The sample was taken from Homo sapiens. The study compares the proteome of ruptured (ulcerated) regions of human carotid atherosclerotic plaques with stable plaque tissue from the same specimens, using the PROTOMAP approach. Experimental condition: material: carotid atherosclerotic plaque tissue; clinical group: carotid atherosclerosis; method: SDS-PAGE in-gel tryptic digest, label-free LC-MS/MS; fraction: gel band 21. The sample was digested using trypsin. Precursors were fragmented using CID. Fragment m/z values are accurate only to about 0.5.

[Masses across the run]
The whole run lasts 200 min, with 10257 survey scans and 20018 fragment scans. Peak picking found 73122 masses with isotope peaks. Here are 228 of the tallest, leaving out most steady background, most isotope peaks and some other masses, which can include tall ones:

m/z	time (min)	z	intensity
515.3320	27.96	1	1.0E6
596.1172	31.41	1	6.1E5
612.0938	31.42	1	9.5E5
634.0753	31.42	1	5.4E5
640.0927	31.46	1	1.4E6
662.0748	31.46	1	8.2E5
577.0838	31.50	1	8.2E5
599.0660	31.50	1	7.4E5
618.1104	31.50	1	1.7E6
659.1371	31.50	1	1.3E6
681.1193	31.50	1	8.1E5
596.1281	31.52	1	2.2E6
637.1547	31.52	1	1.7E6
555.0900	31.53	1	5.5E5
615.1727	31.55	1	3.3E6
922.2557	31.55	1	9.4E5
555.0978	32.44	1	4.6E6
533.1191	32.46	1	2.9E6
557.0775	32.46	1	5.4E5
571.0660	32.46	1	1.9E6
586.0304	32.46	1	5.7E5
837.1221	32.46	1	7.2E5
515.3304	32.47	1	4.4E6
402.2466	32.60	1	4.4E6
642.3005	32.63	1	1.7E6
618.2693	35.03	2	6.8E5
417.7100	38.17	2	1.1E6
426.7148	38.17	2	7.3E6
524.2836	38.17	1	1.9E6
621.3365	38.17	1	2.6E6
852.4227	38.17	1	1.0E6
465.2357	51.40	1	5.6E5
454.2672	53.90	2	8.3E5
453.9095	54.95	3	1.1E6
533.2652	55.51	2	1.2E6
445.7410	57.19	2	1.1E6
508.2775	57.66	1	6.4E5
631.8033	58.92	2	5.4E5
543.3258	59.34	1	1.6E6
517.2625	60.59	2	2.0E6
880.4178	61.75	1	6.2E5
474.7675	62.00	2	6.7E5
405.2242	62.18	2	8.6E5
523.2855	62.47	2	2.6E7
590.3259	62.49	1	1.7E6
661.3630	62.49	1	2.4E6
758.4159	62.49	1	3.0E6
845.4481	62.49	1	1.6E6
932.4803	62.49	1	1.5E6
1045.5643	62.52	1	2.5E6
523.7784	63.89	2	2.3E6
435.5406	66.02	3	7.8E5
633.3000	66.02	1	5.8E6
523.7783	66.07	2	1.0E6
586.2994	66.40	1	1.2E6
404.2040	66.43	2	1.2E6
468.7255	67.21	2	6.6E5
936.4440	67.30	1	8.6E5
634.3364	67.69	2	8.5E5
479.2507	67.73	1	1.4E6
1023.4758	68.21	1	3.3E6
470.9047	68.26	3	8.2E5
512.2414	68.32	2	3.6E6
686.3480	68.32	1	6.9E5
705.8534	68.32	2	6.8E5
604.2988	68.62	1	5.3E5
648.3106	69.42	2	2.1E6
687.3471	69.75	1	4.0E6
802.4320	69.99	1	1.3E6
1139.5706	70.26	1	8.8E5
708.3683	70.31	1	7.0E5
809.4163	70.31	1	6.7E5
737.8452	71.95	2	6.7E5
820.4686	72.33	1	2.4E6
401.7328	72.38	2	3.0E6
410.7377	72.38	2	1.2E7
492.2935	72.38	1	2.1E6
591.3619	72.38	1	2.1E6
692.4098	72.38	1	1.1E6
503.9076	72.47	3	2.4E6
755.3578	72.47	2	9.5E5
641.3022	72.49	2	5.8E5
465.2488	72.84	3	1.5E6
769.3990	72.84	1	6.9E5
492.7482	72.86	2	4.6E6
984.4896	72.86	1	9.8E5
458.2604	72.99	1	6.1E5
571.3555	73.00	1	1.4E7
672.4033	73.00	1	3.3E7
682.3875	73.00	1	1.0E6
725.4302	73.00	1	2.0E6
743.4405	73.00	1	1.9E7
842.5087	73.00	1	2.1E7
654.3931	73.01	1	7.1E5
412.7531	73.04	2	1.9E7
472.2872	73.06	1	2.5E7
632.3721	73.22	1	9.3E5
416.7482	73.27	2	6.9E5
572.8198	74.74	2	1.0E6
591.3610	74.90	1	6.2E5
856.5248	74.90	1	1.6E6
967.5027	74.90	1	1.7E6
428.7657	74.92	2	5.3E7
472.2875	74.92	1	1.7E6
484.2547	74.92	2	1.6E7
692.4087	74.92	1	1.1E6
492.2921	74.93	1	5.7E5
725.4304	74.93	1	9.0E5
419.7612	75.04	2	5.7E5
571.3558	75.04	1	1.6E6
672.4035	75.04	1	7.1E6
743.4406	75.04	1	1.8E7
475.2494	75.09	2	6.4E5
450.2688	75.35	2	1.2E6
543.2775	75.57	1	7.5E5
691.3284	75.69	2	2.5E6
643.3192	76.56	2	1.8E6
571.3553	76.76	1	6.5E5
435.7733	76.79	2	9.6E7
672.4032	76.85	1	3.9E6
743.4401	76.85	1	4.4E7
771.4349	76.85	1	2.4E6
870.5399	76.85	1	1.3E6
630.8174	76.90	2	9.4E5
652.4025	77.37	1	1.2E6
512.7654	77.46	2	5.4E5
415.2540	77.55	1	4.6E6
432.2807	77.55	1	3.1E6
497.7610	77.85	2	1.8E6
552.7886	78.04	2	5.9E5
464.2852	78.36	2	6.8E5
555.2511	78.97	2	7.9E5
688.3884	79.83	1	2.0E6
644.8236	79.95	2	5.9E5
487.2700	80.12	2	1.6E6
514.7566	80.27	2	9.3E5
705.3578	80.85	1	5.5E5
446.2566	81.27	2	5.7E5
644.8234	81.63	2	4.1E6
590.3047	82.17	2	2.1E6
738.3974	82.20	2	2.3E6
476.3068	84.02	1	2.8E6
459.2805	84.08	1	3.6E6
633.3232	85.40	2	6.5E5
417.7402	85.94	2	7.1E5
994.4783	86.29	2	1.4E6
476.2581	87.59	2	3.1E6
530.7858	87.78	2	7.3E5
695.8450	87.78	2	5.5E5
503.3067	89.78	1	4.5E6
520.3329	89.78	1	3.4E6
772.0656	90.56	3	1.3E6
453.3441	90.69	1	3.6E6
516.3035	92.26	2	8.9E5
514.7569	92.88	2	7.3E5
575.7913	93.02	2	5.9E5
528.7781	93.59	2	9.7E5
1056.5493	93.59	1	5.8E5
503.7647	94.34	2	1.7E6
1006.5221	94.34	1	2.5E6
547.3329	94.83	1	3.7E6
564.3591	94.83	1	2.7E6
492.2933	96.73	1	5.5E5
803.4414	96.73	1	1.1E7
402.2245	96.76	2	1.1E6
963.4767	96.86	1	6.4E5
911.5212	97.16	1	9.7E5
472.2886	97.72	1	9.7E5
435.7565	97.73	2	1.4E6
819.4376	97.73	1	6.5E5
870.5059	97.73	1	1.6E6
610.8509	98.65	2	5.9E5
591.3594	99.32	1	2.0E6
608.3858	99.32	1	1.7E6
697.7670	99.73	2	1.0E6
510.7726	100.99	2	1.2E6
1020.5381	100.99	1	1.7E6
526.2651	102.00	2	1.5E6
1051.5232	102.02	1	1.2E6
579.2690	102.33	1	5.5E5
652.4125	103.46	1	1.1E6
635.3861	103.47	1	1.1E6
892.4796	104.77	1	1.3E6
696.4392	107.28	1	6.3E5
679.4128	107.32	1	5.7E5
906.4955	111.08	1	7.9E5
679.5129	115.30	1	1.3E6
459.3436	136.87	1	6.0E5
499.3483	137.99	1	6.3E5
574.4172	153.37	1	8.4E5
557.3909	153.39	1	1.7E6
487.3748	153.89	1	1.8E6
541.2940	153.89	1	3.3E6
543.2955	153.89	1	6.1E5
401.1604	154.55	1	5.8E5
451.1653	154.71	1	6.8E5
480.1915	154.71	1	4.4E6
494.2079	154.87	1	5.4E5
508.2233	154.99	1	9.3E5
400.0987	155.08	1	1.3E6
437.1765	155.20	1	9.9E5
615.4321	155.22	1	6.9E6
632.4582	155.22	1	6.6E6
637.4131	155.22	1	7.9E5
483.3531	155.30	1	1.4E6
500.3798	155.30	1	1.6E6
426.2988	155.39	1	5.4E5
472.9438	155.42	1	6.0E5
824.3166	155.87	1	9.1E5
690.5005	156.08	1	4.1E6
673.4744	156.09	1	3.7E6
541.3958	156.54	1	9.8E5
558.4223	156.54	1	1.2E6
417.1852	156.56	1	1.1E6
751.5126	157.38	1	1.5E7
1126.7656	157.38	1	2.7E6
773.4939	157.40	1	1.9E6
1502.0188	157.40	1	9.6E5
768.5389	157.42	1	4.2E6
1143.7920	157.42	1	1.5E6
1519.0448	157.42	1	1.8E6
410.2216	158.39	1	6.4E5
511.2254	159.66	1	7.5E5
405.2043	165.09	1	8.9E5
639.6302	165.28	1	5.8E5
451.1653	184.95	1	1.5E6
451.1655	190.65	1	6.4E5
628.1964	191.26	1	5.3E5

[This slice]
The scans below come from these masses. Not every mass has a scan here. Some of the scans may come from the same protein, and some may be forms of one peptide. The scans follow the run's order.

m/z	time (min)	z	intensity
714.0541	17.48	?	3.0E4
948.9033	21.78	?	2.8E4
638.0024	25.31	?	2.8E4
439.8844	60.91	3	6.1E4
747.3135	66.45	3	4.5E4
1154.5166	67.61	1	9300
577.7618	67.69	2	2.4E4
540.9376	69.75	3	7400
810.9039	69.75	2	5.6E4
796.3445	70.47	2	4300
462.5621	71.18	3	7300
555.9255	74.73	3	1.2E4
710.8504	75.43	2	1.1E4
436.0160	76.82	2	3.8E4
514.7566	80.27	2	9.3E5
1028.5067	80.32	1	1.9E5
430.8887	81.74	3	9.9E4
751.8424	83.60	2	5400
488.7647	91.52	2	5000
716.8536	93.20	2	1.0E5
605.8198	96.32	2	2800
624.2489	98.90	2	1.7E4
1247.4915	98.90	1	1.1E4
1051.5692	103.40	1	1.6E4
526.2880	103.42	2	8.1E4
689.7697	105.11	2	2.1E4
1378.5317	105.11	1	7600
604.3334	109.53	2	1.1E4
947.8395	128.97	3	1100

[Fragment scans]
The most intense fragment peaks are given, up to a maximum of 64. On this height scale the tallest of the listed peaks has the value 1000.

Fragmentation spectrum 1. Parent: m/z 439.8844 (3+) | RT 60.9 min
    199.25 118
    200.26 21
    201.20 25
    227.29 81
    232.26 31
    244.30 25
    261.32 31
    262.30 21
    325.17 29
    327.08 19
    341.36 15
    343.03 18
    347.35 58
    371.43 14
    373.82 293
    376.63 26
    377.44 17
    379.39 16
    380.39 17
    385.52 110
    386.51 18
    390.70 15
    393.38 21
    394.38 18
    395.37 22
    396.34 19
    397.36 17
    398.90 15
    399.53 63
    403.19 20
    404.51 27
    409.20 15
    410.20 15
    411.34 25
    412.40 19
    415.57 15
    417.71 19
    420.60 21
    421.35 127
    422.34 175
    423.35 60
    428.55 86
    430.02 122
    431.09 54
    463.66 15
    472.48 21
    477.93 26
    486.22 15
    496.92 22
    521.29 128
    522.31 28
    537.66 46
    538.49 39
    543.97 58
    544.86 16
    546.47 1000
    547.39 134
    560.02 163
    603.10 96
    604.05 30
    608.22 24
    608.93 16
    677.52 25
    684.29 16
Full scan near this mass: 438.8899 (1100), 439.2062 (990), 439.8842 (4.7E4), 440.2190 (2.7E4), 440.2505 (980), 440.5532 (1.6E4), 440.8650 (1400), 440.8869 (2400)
Ion assignments:
a2: 199.25
b2: 227.29
y3: 347.35
b7(2+): 399.53
y7(2+): 428.55
y8(2+): 496.92
y4: 521.29
y4 iso1: 522.31
b9(2+): 543.97
y9(2+): 546.47
y10(2+): 603.10
Peptide candidates:
* LIVHNGYC[+71.0371]DGR (90%)
Protein: Retinol-binding protein 4 (RBP4, P02753)

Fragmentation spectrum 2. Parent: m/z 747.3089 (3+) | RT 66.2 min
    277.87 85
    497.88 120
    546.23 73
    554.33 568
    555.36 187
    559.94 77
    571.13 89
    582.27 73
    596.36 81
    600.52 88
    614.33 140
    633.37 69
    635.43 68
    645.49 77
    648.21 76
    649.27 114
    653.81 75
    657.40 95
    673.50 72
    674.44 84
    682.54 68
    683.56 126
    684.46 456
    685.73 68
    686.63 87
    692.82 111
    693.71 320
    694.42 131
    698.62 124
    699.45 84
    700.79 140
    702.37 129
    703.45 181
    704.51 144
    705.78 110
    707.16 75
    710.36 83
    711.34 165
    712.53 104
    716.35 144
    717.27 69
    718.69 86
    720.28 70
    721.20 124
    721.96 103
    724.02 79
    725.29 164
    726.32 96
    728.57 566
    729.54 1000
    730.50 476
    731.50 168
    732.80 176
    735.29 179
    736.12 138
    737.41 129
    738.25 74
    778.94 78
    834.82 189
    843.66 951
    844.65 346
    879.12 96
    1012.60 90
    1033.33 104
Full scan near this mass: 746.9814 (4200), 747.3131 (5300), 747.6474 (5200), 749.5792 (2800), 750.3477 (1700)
Ion assignments:
y5(2+): 277.87
y5: 554.33
y5 iso1: 555.36
b9(2+): 571.13
y11(2+): 614.33
b10(2+): 635.43
y6: 683.56
b11(2+): 692.82
b5: 711.34
b12(2+): 721.20
b13(2+): 778.94
b14(2+): 843.66
b8: 1012.60
b18(2+): 1033.33
Peptide candidates:
* M[+15.9949]REDYDSVEQDGDEPGPQR with an M+1 precursor (35%)
* M[+15.9949]REDYDSVEQDGDEPGPQ[+0.9840]R (30%)
* M[+15.9949]REDYDSVEQ[+0.9840]DGDEPGPQR (15%)
Protein: RNA-binding protein 8A (RBM8A, Q9Y5S9), if the peptide is right

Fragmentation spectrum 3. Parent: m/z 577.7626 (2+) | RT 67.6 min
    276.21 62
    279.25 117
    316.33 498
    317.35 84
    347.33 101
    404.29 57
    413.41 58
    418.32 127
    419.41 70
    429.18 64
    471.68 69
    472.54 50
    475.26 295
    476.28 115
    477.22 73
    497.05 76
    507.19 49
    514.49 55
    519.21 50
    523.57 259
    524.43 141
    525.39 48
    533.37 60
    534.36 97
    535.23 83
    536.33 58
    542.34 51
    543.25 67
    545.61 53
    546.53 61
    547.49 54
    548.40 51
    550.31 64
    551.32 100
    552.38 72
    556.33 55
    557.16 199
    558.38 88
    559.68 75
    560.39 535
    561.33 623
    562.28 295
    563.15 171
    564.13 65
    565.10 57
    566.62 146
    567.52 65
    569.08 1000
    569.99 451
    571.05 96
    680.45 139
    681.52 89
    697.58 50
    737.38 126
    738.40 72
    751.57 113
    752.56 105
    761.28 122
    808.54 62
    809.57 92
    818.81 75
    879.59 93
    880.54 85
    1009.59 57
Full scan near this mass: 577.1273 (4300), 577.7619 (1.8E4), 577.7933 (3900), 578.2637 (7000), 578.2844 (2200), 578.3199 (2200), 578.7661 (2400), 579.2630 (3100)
Ion assignments:
y3: 347.33
b3: 404.29
y4: 418.32
b4: 475.26
b4 iso1: 476.28
b5-H2O: 556.33
parent-H2O(2+): 569.08
y6: 680.45
b6: 737.38
b6 iso1: 738.40
y7: 751.57
b7: 808.54
y8: 879.59
Peptide candidates:
* [+27.9949]-C[+57.0215]SQAVYAAEK (85%)
Protein: Cysteine and glycine-rich protein 1 (CSRP1, P21291)

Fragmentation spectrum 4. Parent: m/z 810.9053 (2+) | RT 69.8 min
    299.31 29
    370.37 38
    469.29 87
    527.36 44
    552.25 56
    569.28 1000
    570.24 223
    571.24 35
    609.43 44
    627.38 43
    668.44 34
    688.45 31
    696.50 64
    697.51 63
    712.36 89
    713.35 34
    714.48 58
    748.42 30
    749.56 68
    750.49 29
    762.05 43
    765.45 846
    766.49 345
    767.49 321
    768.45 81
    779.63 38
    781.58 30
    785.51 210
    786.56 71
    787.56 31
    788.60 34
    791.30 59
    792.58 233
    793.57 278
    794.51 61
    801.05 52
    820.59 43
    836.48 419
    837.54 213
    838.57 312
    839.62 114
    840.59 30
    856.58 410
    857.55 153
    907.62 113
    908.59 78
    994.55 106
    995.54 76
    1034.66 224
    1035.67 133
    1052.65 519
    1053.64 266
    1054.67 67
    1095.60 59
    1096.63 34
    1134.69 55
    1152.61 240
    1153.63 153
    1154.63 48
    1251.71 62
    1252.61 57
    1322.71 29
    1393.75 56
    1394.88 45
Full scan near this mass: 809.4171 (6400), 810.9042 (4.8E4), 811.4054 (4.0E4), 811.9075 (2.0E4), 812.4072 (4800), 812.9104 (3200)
Ion assignments:
b3: 299.31
b4: 370.37
b5: 469.29
y5-NH3: 552.25
y5: 569.28
y5 iso1: 570.24
b7-H2O: 609.43
b7: 627.38
y6: 668.44
b8-H2O: 696.50
b8: 714.48
y7-NH3: 748.42
y7: 765.45
y7 iso1: 766.49
b9: 785.51
b9 iso1: 786.56
y8: 836.48
y8 iso1: 837.54
b10-H2O: 838.57
b10-H2O iso1: 839.62
b10: 856.58
b10 iso1: 857.55
y9: 907.62
y9 iso1: 908.59
y10: 994.55
y10 iso1: 995.54
b12-H2O: 1034.66
b12: 1052.65
b12 iso1: 1053.64
y11: 1095.60
y11 iso1: 1096.63
y12-H2O: 1134.69
y12: 1152.61
y12 iso1: 1153.63
y13: 1251.71
y13 iso1: 1252.61
y14: 1322.71
y15: 1393.75
y15 iso1: 1394.88
Peptide candidates:
* VQAAVGTSAAPVPSDNH (99%)
Protein: Apolipoprotein E (APOE, P02649)

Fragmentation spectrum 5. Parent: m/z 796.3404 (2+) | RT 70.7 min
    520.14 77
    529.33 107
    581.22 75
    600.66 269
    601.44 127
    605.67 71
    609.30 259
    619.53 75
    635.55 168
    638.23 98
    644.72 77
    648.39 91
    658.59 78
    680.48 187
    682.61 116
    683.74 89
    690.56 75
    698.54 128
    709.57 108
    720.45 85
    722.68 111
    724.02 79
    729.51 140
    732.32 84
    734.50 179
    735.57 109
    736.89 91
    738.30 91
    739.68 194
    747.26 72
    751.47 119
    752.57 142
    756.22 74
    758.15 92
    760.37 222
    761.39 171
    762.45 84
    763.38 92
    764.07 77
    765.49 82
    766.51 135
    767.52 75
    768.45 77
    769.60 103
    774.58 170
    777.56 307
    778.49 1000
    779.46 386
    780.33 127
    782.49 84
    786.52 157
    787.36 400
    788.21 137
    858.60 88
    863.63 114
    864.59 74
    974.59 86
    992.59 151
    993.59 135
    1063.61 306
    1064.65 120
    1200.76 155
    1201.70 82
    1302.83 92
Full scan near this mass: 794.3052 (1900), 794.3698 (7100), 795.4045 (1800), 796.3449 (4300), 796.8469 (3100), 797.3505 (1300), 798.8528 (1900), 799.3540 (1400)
Ion assignments:
b4: 529.33
y5: 635.55
y11(2+): 682.61
b6: 729.51
y6: 734.50
y6 iso1: 735.57
parent-H2O(2+): 787.36
b7: 858.60
y7: 863.63
y7 iso1: 864.59
y8-H2O: 974.59
y8: 992.59
y9: 1063.61
y9 iso1: 1064.65
y10: 1200.76
y10 iso1: 1201.70
Peptide candidates:
* [+27.9949]-TVYHAEEVQC[+57.0215]DGR (85%)
Protein: Cysteine and glycine-rich protein 2 (CSRP2, Q16527)

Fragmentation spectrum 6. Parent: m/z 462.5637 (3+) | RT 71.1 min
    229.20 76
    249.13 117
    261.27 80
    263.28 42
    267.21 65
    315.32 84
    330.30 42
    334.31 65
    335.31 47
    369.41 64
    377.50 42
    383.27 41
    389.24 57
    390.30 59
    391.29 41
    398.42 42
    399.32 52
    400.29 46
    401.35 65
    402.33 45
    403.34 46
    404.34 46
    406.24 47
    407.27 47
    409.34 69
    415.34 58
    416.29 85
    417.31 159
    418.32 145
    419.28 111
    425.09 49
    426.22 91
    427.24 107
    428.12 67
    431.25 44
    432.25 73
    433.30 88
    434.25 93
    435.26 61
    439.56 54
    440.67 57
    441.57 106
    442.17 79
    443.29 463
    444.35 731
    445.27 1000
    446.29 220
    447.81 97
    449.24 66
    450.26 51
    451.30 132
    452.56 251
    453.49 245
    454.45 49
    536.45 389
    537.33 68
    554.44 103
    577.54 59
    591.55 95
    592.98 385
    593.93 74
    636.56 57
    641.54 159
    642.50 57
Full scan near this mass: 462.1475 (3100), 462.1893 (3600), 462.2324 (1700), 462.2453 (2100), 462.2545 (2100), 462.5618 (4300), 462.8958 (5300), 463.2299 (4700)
Ion assignments:
y2: 261.27
b3: 315.32
b4-H2O: 444.35
b4-NH3: 445.27
b4-NH3 iso1: 446.29
y8(2+): 536.45
b9-H2O(2+): 554.44
b5: 591.55
y9(2+): 592.98
Peptide candidates:
* NSLFEYQKN[+0.9840]NK (50%)
* NSLFEYQKNN[+0.9840]K (15%)
* NSLFEYQ[+0.9840]KNNK (15%)
The peaks do not settle the modification site.
Protein: Fibrinogen alpha chain (FGA, P02671), if the peptide is right

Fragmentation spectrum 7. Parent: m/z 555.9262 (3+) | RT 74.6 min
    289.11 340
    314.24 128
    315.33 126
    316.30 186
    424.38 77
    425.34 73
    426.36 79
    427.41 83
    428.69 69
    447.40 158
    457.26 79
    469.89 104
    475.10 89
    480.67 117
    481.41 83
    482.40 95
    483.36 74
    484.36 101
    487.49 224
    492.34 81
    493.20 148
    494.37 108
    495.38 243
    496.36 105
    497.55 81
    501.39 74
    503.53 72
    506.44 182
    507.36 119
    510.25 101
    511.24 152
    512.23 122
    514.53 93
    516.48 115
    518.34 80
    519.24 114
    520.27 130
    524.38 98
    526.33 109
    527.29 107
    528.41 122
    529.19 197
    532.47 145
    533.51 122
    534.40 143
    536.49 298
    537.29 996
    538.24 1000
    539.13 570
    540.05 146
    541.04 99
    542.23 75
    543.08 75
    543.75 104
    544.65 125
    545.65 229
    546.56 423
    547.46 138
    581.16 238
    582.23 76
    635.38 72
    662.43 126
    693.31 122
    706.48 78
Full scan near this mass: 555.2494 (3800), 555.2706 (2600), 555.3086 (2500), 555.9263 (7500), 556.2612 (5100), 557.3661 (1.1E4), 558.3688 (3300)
Ion assignments: no ion series assigned
Peptide candidates: unknown

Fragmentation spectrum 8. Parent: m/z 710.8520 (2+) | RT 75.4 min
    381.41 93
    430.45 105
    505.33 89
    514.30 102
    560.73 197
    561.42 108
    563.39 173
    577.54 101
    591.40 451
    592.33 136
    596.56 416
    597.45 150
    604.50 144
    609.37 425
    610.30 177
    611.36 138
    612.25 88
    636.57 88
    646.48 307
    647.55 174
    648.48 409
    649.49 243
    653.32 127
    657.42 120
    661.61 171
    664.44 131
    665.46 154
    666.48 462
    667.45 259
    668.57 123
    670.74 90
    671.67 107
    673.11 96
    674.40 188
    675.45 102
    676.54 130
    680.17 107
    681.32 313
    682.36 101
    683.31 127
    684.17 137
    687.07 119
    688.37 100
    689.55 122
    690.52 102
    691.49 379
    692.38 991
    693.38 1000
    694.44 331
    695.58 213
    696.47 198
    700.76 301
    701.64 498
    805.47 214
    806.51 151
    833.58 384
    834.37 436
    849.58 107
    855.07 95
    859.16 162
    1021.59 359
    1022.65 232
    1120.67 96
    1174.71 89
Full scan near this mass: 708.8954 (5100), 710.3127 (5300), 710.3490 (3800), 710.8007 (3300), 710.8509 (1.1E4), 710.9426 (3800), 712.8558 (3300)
Ion assignments:
y11(2+): 560.73
y12(2+): 596.56
y5: 604.50
parent-H2O(2+): 701.64
y8: 849.58
y10: 1021.59
y10 iso1: 1022.65
y11: 1120.67
Peptide candidates:
* EVAVGDSTGMARAR with an M+1 precursor (55%)
Protein: Lysyl oxidase homolog 1 (LOXL1, Q08397), if the peptide is right

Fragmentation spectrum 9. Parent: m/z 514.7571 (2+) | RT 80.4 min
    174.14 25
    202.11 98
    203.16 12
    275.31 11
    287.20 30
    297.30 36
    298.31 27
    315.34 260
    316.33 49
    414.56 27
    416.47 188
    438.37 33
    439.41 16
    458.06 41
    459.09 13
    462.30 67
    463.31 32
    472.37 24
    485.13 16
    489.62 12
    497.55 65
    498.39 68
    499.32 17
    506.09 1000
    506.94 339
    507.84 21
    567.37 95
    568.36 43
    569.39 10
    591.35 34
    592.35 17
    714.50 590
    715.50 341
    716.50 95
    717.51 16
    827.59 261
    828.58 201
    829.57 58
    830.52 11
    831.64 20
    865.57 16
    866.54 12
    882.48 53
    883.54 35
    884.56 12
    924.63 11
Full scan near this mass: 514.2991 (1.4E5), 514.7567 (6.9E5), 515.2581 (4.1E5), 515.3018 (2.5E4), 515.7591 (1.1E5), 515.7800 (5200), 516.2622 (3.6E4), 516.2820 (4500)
Ion assignments:
a2: 174.14
b2: 202.11
a3: 287.20
b3-H2O: 297.30
b3: 315.34
y3: 438.37
y7(2+): 458.06
b4: 462.30
parent-H2O(2+): 506.09
y4: 567.37
y4 iso1: 568.36
b5: 591.35
b5 iso1: 592.35
y5: 714.50
y5 iso1: 715.50
y6: 827.59
b7: 882.48
b7 iso1: 883.54
Peptide candidates:
* NSLFEYQK (99%)
Protein: Fibrinogen alpha chain (FGA, P02671)

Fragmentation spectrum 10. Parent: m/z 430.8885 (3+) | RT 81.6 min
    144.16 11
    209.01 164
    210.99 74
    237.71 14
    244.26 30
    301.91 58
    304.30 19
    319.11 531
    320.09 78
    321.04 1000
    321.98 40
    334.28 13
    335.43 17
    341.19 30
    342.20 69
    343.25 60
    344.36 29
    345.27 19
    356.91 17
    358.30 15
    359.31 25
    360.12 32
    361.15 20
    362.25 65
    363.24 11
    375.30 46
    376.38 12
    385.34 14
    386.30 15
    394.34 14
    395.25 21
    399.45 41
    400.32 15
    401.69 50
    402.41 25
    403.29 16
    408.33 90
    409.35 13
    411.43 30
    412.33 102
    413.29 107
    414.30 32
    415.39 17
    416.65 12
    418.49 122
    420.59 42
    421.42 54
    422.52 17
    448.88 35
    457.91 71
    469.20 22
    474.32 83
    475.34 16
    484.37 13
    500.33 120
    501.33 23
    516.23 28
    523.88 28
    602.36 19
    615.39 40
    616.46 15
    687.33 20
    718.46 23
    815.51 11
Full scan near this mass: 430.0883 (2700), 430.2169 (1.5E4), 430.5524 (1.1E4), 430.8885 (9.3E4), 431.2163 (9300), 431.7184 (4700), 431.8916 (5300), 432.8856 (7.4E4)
Ion assignments:
b2: 319.11
y6(2+): 359.31
y4: 474.32
b8-H2O(2+): 500.33
Peptide candidates:
* [+42.0106]-M[+15.9949]ERVNETVVR (45%)
Protein: Olfactory receptor 10K2 (OR10K2, Q6IF99), if the peptide is right

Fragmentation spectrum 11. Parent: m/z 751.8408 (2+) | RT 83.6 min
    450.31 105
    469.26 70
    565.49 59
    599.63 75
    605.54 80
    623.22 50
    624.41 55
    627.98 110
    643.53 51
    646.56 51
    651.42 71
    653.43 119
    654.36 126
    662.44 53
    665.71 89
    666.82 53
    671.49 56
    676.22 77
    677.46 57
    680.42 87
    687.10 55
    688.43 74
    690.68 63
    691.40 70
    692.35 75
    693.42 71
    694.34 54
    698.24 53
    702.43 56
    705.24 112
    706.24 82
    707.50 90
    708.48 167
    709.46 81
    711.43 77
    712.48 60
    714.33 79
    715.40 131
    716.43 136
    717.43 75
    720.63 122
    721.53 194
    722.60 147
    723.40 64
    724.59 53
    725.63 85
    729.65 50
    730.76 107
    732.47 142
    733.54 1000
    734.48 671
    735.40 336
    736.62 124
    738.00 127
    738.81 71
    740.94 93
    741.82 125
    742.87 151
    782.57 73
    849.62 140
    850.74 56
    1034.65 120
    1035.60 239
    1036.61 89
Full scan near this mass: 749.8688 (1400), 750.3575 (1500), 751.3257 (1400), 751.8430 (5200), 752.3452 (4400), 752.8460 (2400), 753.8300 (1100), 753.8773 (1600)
Ion assignments:
y4: 450.31
b4: 469.26
y13(2+): 627.98
b6: 654.36
b7: 711.43
y7: 721.53
parent-H2O(2+): 742.87
b8: 782.57
y9: 849.62
y9 iso1: 850.74
y11: 1034.65
b11-H2O: 1035.60
b11-H2O iso1: 1036.61
Peptide candidates:
* [+27.9949]-GYGYGQGAGTLSTDK (85%)
Protein: Cysteine and glycine-rich protein 1 (CSRP1, P21291)

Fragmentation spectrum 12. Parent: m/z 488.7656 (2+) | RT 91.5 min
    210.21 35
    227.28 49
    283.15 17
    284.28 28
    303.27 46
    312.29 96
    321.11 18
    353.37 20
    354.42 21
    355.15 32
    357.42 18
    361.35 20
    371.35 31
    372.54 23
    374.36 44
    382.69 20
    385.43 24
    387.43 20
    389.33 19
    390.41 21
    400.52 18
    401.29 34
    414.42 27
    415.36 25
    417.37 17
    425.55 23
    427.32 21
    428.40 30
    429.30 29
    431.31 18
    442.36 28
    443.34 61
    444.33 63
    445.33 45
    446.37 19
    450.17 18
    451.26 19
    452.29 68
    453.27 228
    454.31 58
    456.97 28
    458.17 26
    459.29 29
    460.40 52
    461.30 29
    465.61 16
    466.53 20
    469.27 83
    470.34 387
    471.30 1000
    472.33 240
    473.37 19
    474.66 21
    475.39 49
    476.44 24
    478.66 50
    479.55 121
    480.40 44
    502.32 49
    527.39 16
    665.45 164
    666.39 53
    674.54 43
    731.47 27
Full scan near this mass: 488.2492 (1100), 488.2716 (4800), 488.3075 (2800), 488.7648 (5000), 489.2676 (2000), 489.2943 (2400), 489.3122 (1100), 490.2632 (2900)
Ion assignments:
a3: 284.28
y3: 303.27
b3: 312.29
y4: 374.36
b4: 475.39
y5: 502.32
y6: 665.45
y6 iso1: 666.39
b6: 674.54
b7: 731.47
Peptide candidates:
* [+27.9949]-LAVYQAGAR (40%)
Protein: Apolipoprotein E (APOE, P02649), if the peptide is right

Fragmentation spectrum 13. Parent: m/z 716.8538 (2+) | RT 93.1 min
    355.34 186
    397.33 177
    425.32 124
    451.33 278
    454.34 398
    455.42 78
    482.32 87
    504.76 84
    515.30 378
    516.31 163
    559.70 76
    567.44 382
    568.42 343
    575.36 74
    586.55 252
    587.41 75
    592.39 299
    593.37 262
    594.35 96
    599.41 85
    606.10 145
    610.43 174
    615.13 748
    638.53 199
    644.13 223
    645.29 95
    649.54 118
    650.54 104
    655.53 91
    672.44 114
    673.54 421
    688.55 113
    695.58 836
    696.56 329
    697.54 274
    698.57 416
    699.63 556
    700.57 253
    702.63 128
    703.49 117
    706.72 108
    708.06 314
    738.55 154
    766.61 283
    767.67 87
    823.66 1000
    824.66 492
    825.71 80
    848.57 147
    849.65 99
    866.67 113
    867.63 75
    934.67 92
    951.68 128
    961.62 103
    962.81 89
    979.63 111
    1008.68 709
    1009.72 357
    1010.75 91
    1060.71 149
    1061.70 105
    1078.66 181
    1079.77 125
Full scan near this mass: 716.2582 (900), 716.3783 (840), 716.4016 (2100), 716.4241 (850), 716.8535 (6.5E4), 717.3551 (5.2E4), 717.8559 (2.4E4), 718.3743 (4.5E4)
Ion assignments:
y3: 355.34
a4: 397.33
b4: 425.32
y4: 454.34
y4 iso1: 455.42
b5: 482.32
y5: 567.44
y12(2+): 586.55
b6-H2O: 592.39
b6: 610.43
y13(2+): 615.13
y6: 638.53
y14(2+): 688.55
y7: 695.58
y7 iso1: 696.56
parent-H2O(2+): 708.06
b8: 738.55
y8: 766.61
y8 iso1: 767.67
y9: 823.66
y9 iso1: 824.66
b10-H2O: 848.57
b10-H2O iso1: 849.65
b10: 866.67
b10 iso1: 867.63
y10: 951.68
b11-H2O: 961.62
b11: 979.63
y11: 1008.68
y11 iso1: 1009.72
b12-H2O: 1060.71
b12: 1078.66
b12 iso1: 1079.77
Peptide candidates:
* GFGYGQGAGALVHAQ (99%)
Protein: Cysteine and glycine-rich protein 2 (CSRP2, Q16527)

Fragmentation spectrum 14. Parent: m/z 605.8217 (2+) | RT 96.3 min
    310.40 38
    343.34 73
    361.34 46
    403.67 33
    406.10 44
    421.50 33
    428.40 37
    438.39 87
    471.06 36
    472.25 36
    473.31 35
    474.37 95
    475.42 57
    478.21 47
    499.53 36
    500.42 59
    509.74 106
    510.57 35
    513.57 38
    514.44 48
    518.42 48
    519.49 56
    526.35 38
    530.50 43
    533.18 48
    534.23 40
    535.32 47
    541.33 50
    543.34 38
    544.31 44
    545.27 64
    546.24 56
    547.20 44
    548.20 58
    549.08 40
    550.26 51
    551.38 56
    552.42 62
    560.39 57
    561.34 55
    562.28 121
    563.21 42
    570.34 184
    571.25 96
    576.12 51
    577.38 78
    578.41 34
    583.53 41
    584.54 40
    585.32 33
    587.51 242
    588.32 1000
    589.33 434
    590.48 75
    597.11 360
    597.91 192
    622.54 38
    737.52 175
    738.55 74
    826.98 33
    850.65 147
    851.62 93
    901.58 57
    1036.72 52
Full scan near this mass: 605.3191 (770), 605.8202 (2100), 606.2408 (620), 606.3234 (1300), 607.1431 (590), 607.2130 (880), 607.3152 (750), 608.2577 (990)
Ion assignments:
y2: 310.40
b4-H2O: 343.34
b4: 361.34
y3: 438.39
b5: 474.37
y4: 551.38
y10(2+): 562.28
parent-H2O(2+): 597.11
y5: 622.54
y6: 737.52
y6 iso1: 738.55
y7: 850.65
y7 iso1: 851.62
b9: 901.58
y9: 1036.72
Peptide candidates:
* SSSVIDALQYK (99%)
Protein: Apolipoprotein B-100 (APOB, P04114)

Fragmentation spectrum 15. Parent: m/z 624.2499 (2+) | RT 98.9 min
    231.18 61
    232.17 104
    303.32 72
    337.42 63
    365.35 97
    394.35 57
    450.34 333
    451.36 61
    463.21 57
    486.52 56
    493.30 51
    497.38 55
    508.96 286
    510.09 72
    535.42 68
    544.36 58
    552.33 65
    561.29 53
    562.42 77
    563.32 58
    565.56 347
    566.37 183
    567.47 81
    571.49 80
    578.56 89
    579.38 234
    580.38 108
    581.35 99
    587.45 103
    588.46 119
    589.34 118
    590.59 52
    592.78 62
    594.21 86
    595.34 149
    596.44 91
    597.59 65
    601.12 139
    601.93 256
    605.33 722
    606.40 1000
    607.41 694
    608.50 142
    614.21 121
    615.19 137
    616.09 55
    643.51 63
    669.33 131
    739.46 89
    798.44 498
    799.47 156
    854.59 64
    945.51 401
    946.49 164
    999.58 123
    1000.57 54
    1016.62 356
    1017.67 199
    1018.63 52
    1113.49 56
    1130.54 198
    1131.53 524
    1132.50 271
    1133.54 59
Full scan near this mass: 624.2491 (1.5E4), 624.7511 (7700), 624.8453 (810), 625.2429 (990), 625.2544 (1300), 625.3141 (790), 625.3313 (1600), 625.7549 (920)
Ion assignments:
b2: 231.18
y2: 232.17
y3: 303.32
b3: 394.35
y4: 450.34
y4 iso1: 451.36
y5-H2O: 561.29
y5-NH3: 562.42
y5: 579.38
y5 iso1: 580.38
parent-H2O(2+): 615.19
b5: 669.33
y6: 739.46
b6: 798.44
b6 iso1: 799.47
y7: 854.59
b7: 945.51
b7 iso1: 946.49
y8-H2O: 999.58
b8: 1016.62
b9-NH3: 1113.49
b9: 1130.54
Peptide candidates:
* TEYDC[+57.0215]EFANV (99%)
Protein: Dermatopontin (DPT, Q07507)

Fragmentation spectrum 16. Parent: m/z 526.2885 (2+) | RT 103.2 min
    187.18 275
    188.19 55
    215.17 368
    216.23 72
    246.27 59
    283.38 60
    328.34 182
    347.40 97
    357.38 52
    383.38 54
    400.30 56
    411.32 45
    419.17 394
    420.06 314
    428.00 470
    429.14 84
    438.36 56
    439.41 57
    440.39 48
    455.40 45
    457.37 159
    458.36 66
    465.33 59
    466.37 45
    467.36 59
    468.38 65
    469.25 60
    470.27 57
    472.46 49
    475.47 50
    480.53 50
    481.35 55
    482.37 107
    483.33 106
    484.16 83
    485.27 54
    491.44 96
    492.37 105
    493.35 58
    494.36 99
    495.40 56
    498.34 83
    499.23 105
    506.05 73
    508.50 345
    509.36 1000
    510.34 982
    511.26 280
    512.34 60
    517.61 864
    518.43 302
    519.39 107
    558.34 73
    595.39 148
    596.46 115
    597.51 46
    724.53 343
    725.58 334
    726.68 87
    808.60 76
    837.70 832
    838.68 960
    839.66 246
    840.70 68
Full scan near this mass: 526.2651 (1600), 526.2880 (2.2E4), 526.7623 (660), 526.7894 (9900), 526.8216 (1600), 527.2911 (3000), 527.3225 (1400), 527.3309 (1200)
Ion assignments:
a2: 187.18
b2: 215.17
y2: 246.27
b3: 328.34
y3: 347.40
b4-H2O: 439.41
b4: 457.37
b4 iso1: 458.36
y4: 494.36
parent-H2O(2+): 517.61
b5: 558.34
y5: 595.39
y6: 724.53
y7: 837.70
Peptide candidates:
* DVLETFTVK (99%)
Protein: CD9 antigen (CD9, P21926)

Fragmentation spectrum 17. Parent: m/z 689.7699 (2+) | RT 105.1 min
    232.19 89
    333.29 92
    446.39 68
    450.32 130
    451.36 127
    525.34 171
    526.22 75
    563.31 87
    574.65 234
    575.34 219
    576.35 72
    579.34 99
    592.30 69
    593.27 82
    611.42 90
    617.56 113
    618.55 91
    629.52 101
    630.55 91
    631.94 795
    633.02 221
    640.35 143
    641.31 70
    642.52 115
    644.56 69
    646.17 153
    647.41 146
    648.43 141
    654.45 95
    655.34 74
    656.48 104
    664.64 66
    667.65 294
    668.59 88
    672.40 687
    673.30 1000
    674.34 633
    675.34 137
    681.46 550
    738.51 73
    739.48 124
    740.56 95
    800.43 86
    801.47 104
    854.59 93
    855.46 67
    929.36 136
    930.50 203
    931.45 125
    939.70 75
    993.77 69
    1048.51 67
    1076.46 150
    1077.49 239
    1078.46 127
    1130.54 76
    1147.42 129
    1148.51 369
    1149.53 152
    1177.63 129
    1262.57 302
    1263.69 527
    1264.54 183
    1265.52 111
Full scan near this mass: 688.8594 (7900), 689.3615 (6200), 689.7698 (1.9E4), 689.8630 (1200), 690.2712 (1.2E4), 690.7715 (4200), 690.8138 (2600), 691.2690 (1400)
Relative to scan 15, this peptide measures about 131.04 Da heavier. Recurring here: scan 15's y2, y4, y5 and y6. Shifted by that mass: scan 15's b3 to 525.34 (b4 here), b5 to 800.43 (b6 here), b6 to 929.36 (b7 here), b7 to 1076.46 (b8 here), b8 to 1147.42 (b9 here).
Ion assignments:
y2: 232.19
y4: 450.32
b4: 525.34
b4 iso1: 526.22
y5: 579.34
b5: 640.35
b5 iso1: 641.31
y6: 739.48
b6: 800.43
b7: 929.36
a8: 1048.51
b8: 1076.46
b9-NH3: 1130.54
b9: 1147.42
Peptide candidates:
* MTEYDC[+57.0215]EFANV (90%)
Protein: Dermatopontin (DPT, Q07507)

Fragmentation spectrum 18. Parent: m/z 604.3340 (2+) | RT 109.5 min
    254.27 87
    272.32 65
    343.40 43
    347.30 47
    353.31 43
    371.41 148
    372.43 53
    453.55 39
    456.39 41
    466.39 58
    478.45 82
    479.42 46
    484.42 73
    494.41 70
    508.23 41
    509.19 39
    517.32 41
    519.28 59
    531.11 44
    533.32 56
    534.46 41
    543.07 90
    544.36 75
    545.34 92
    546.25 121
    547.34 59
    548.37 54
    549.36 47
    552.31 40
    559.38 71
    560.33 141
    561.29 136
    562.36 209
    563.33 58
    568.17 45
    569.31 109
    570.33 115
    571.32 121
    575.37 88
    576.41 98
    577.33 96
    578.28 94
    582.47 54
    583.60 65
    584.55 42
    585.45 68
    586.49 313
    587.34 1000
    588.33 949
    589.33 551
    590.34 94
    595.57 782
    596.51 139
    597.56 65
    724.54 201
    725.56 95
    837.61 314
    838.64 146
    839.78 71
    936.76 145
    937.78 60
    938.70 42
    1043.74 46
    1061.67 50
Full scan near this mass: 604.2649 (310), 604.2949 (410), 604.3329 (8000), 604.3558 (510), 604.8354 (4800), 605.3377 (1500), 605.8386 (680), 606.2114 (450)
Compared with scan 16, this peptide measures about 156.09 Da heavier. Recurring here: that scan's y3, y4, y6 and y7. Shifted by that mass: scan 16's b2 to 371.41 (b3 here), b3 to 484.42 (b4 here).
Ion assignments:
b2-H2O: 254.27
b2: 272.32
a3: 343.40
y3: 347.30
b3-H2O: 353.31
b3: 371.41
b3 iso1: 372.43
a4: 456.39
b4-H2O: 466.39
b4: 484.42
y4: 494.41
y6: 724.54
y6 iso1: 725.56
y7: 837.61
y7 iso1: 838.64
y8: 936.76
y8 iso1: 937.78
b9-H2O: 1043.74
b9: 1061.67
Peptide candidates:
* [+27.9949]-KDVLETFTVK (75%)
Protein: CD9 antigen (CD9, P21926), if the peptide is right

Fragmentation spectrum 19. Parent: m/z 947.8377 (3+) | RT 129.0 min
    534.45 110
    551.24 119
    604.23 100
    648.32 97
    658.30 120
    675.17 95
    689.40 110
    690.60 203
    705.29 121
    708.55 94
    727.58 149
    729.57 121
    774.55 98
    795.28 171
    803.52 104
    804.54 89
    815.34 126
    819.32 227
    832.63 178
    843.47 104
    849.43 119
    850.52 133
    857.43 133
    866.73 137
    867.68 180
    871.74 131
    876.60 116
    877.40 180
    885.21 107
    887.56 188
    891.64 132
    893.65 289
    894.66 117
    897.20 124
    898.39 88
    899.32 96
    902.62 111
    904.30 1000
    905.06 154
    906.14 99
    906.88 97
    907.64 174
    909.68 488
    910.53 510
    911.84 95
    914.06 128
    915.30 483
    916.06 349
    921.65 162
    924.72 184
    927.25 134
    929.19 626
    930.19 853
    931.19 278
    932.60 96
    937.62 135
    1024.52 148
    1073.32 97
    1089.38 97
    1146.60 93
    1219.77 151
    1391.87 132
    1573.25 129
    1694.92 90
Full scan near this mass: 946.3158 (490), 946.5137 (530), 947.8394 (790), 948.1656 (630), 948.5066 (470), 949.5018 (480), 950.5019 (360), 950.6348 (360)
Ion assignments:
y6: 689.40
b6: 795.28
y8: 891.64
b7: 909.68
y16(2+): 910.53
y18(2+): 1024.52
b11: 1391.87
Peptide candidates:
* [+27.9949]-FYKQTVNLQLQPYSLVTTLNSDLK (35%)
Protein: Apolipoprotein B-100 (APOB, P04114), if the peptide is right

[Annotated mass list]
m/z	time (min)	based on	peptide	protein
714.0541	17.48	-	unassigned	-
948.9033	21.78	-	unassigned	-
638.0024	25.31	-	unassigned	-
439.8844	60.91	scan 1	LIVHNGYC[+71.0371]DGR	RBP4
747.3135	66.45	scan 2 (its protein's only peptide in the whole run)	M[+15.9949]REDYDSVEQDGDEPGPQR with an M+1 precursor (only a guess)	RBM8A, if the peptide is right (rests on one peptide)
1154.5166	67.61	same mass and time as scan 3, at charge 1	[+27.9949]-C[+57.0215]SQAVYAAEK	CSRP1
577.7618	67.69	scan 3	[+27.9949]-C[+57.0215]SQAVYAAEK	CSRP1
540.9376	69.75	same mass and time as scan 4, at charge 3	VQAAVGTSAAPVPSDNH	APOE
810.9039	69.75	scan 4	VQAAVGTSAAPVPSDNH	APOE
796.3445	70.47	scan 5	[+27.9949]-TVYHAEEVQC[+57.0215]DGR	CSRP2
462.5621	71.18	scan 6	NSLFEYQKN[+0.9840]NK (uncertain)	FGA, if the peptide is right
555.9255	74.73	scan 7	unassigned	-
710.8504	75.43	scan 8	EVAVGDSTGMARAR with an M+1 precursor (uncertain)	LOXL1, if the peptide is right
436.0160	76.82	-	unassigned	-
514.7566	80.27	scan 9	NSLFEYQK	FGA
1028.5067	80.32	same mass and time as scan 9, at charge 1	NSLFEYQK	FGA
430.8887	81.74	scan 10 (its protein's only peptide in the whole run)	[+42.0106]-M[+15.9949]ERVNETVVR (only a guess)	OR10K2, if the peptide is right (rests on one peptide)
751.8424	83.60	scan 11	[+27.9949]-GYGYGQGAGTLSTDK	CSRP1
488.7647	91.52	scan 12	[+27.9949]-LAVYQAGAR (only a guess)	APOE, if the peptide is right
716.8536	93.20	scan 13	GFGYGQGAGALVHAQ	CSRP2
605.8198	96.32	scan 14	SSSVIDALQYK	APOB
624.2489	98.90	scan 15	TEYDC[+57.0215]EFANV	DPT
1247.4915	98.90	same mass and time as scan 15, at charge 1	TEYDC[+57.0215]EFANV	DPT
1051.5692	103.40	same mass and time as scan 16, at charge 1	DVLETFTVK	CD9
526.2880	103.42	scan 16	DVLETFTVK	CD9
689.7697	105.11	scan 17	MTEYDC[+57.0215]EFANV	DPT
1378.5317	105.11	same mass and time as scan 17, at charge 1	MTEYDC[+57.0215]EFANV	DPT
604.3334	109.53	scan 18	[+27.9949]-KDVLETFTVK (uncertain)	CD9, if the peptide is right
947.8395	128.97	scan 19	[+27.9949]-FYKQTVNLQLQPYSLVTTLNSDLK (only a guess)	APOB, if the peptide is right

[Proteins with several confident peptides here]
- Scans 3 and 11: 2 peptides of Cysteine and glycine-rich protein 1 (CSRP1, P21291). These scans cover residues 70-84 and 122-131 of its 193 residues.
- Scans 5 and 13: 2 peptides of Cysteine and glycine-rich protein 2 (CSRP2, Q16527). These scans cover residues 16-28 and 179-193 of its 193 residues.
- Scans 15 and 17: 2 peptides of Dermatopontin (DPT, Q07507). These scans cover residues 191-201 of its 201 residues.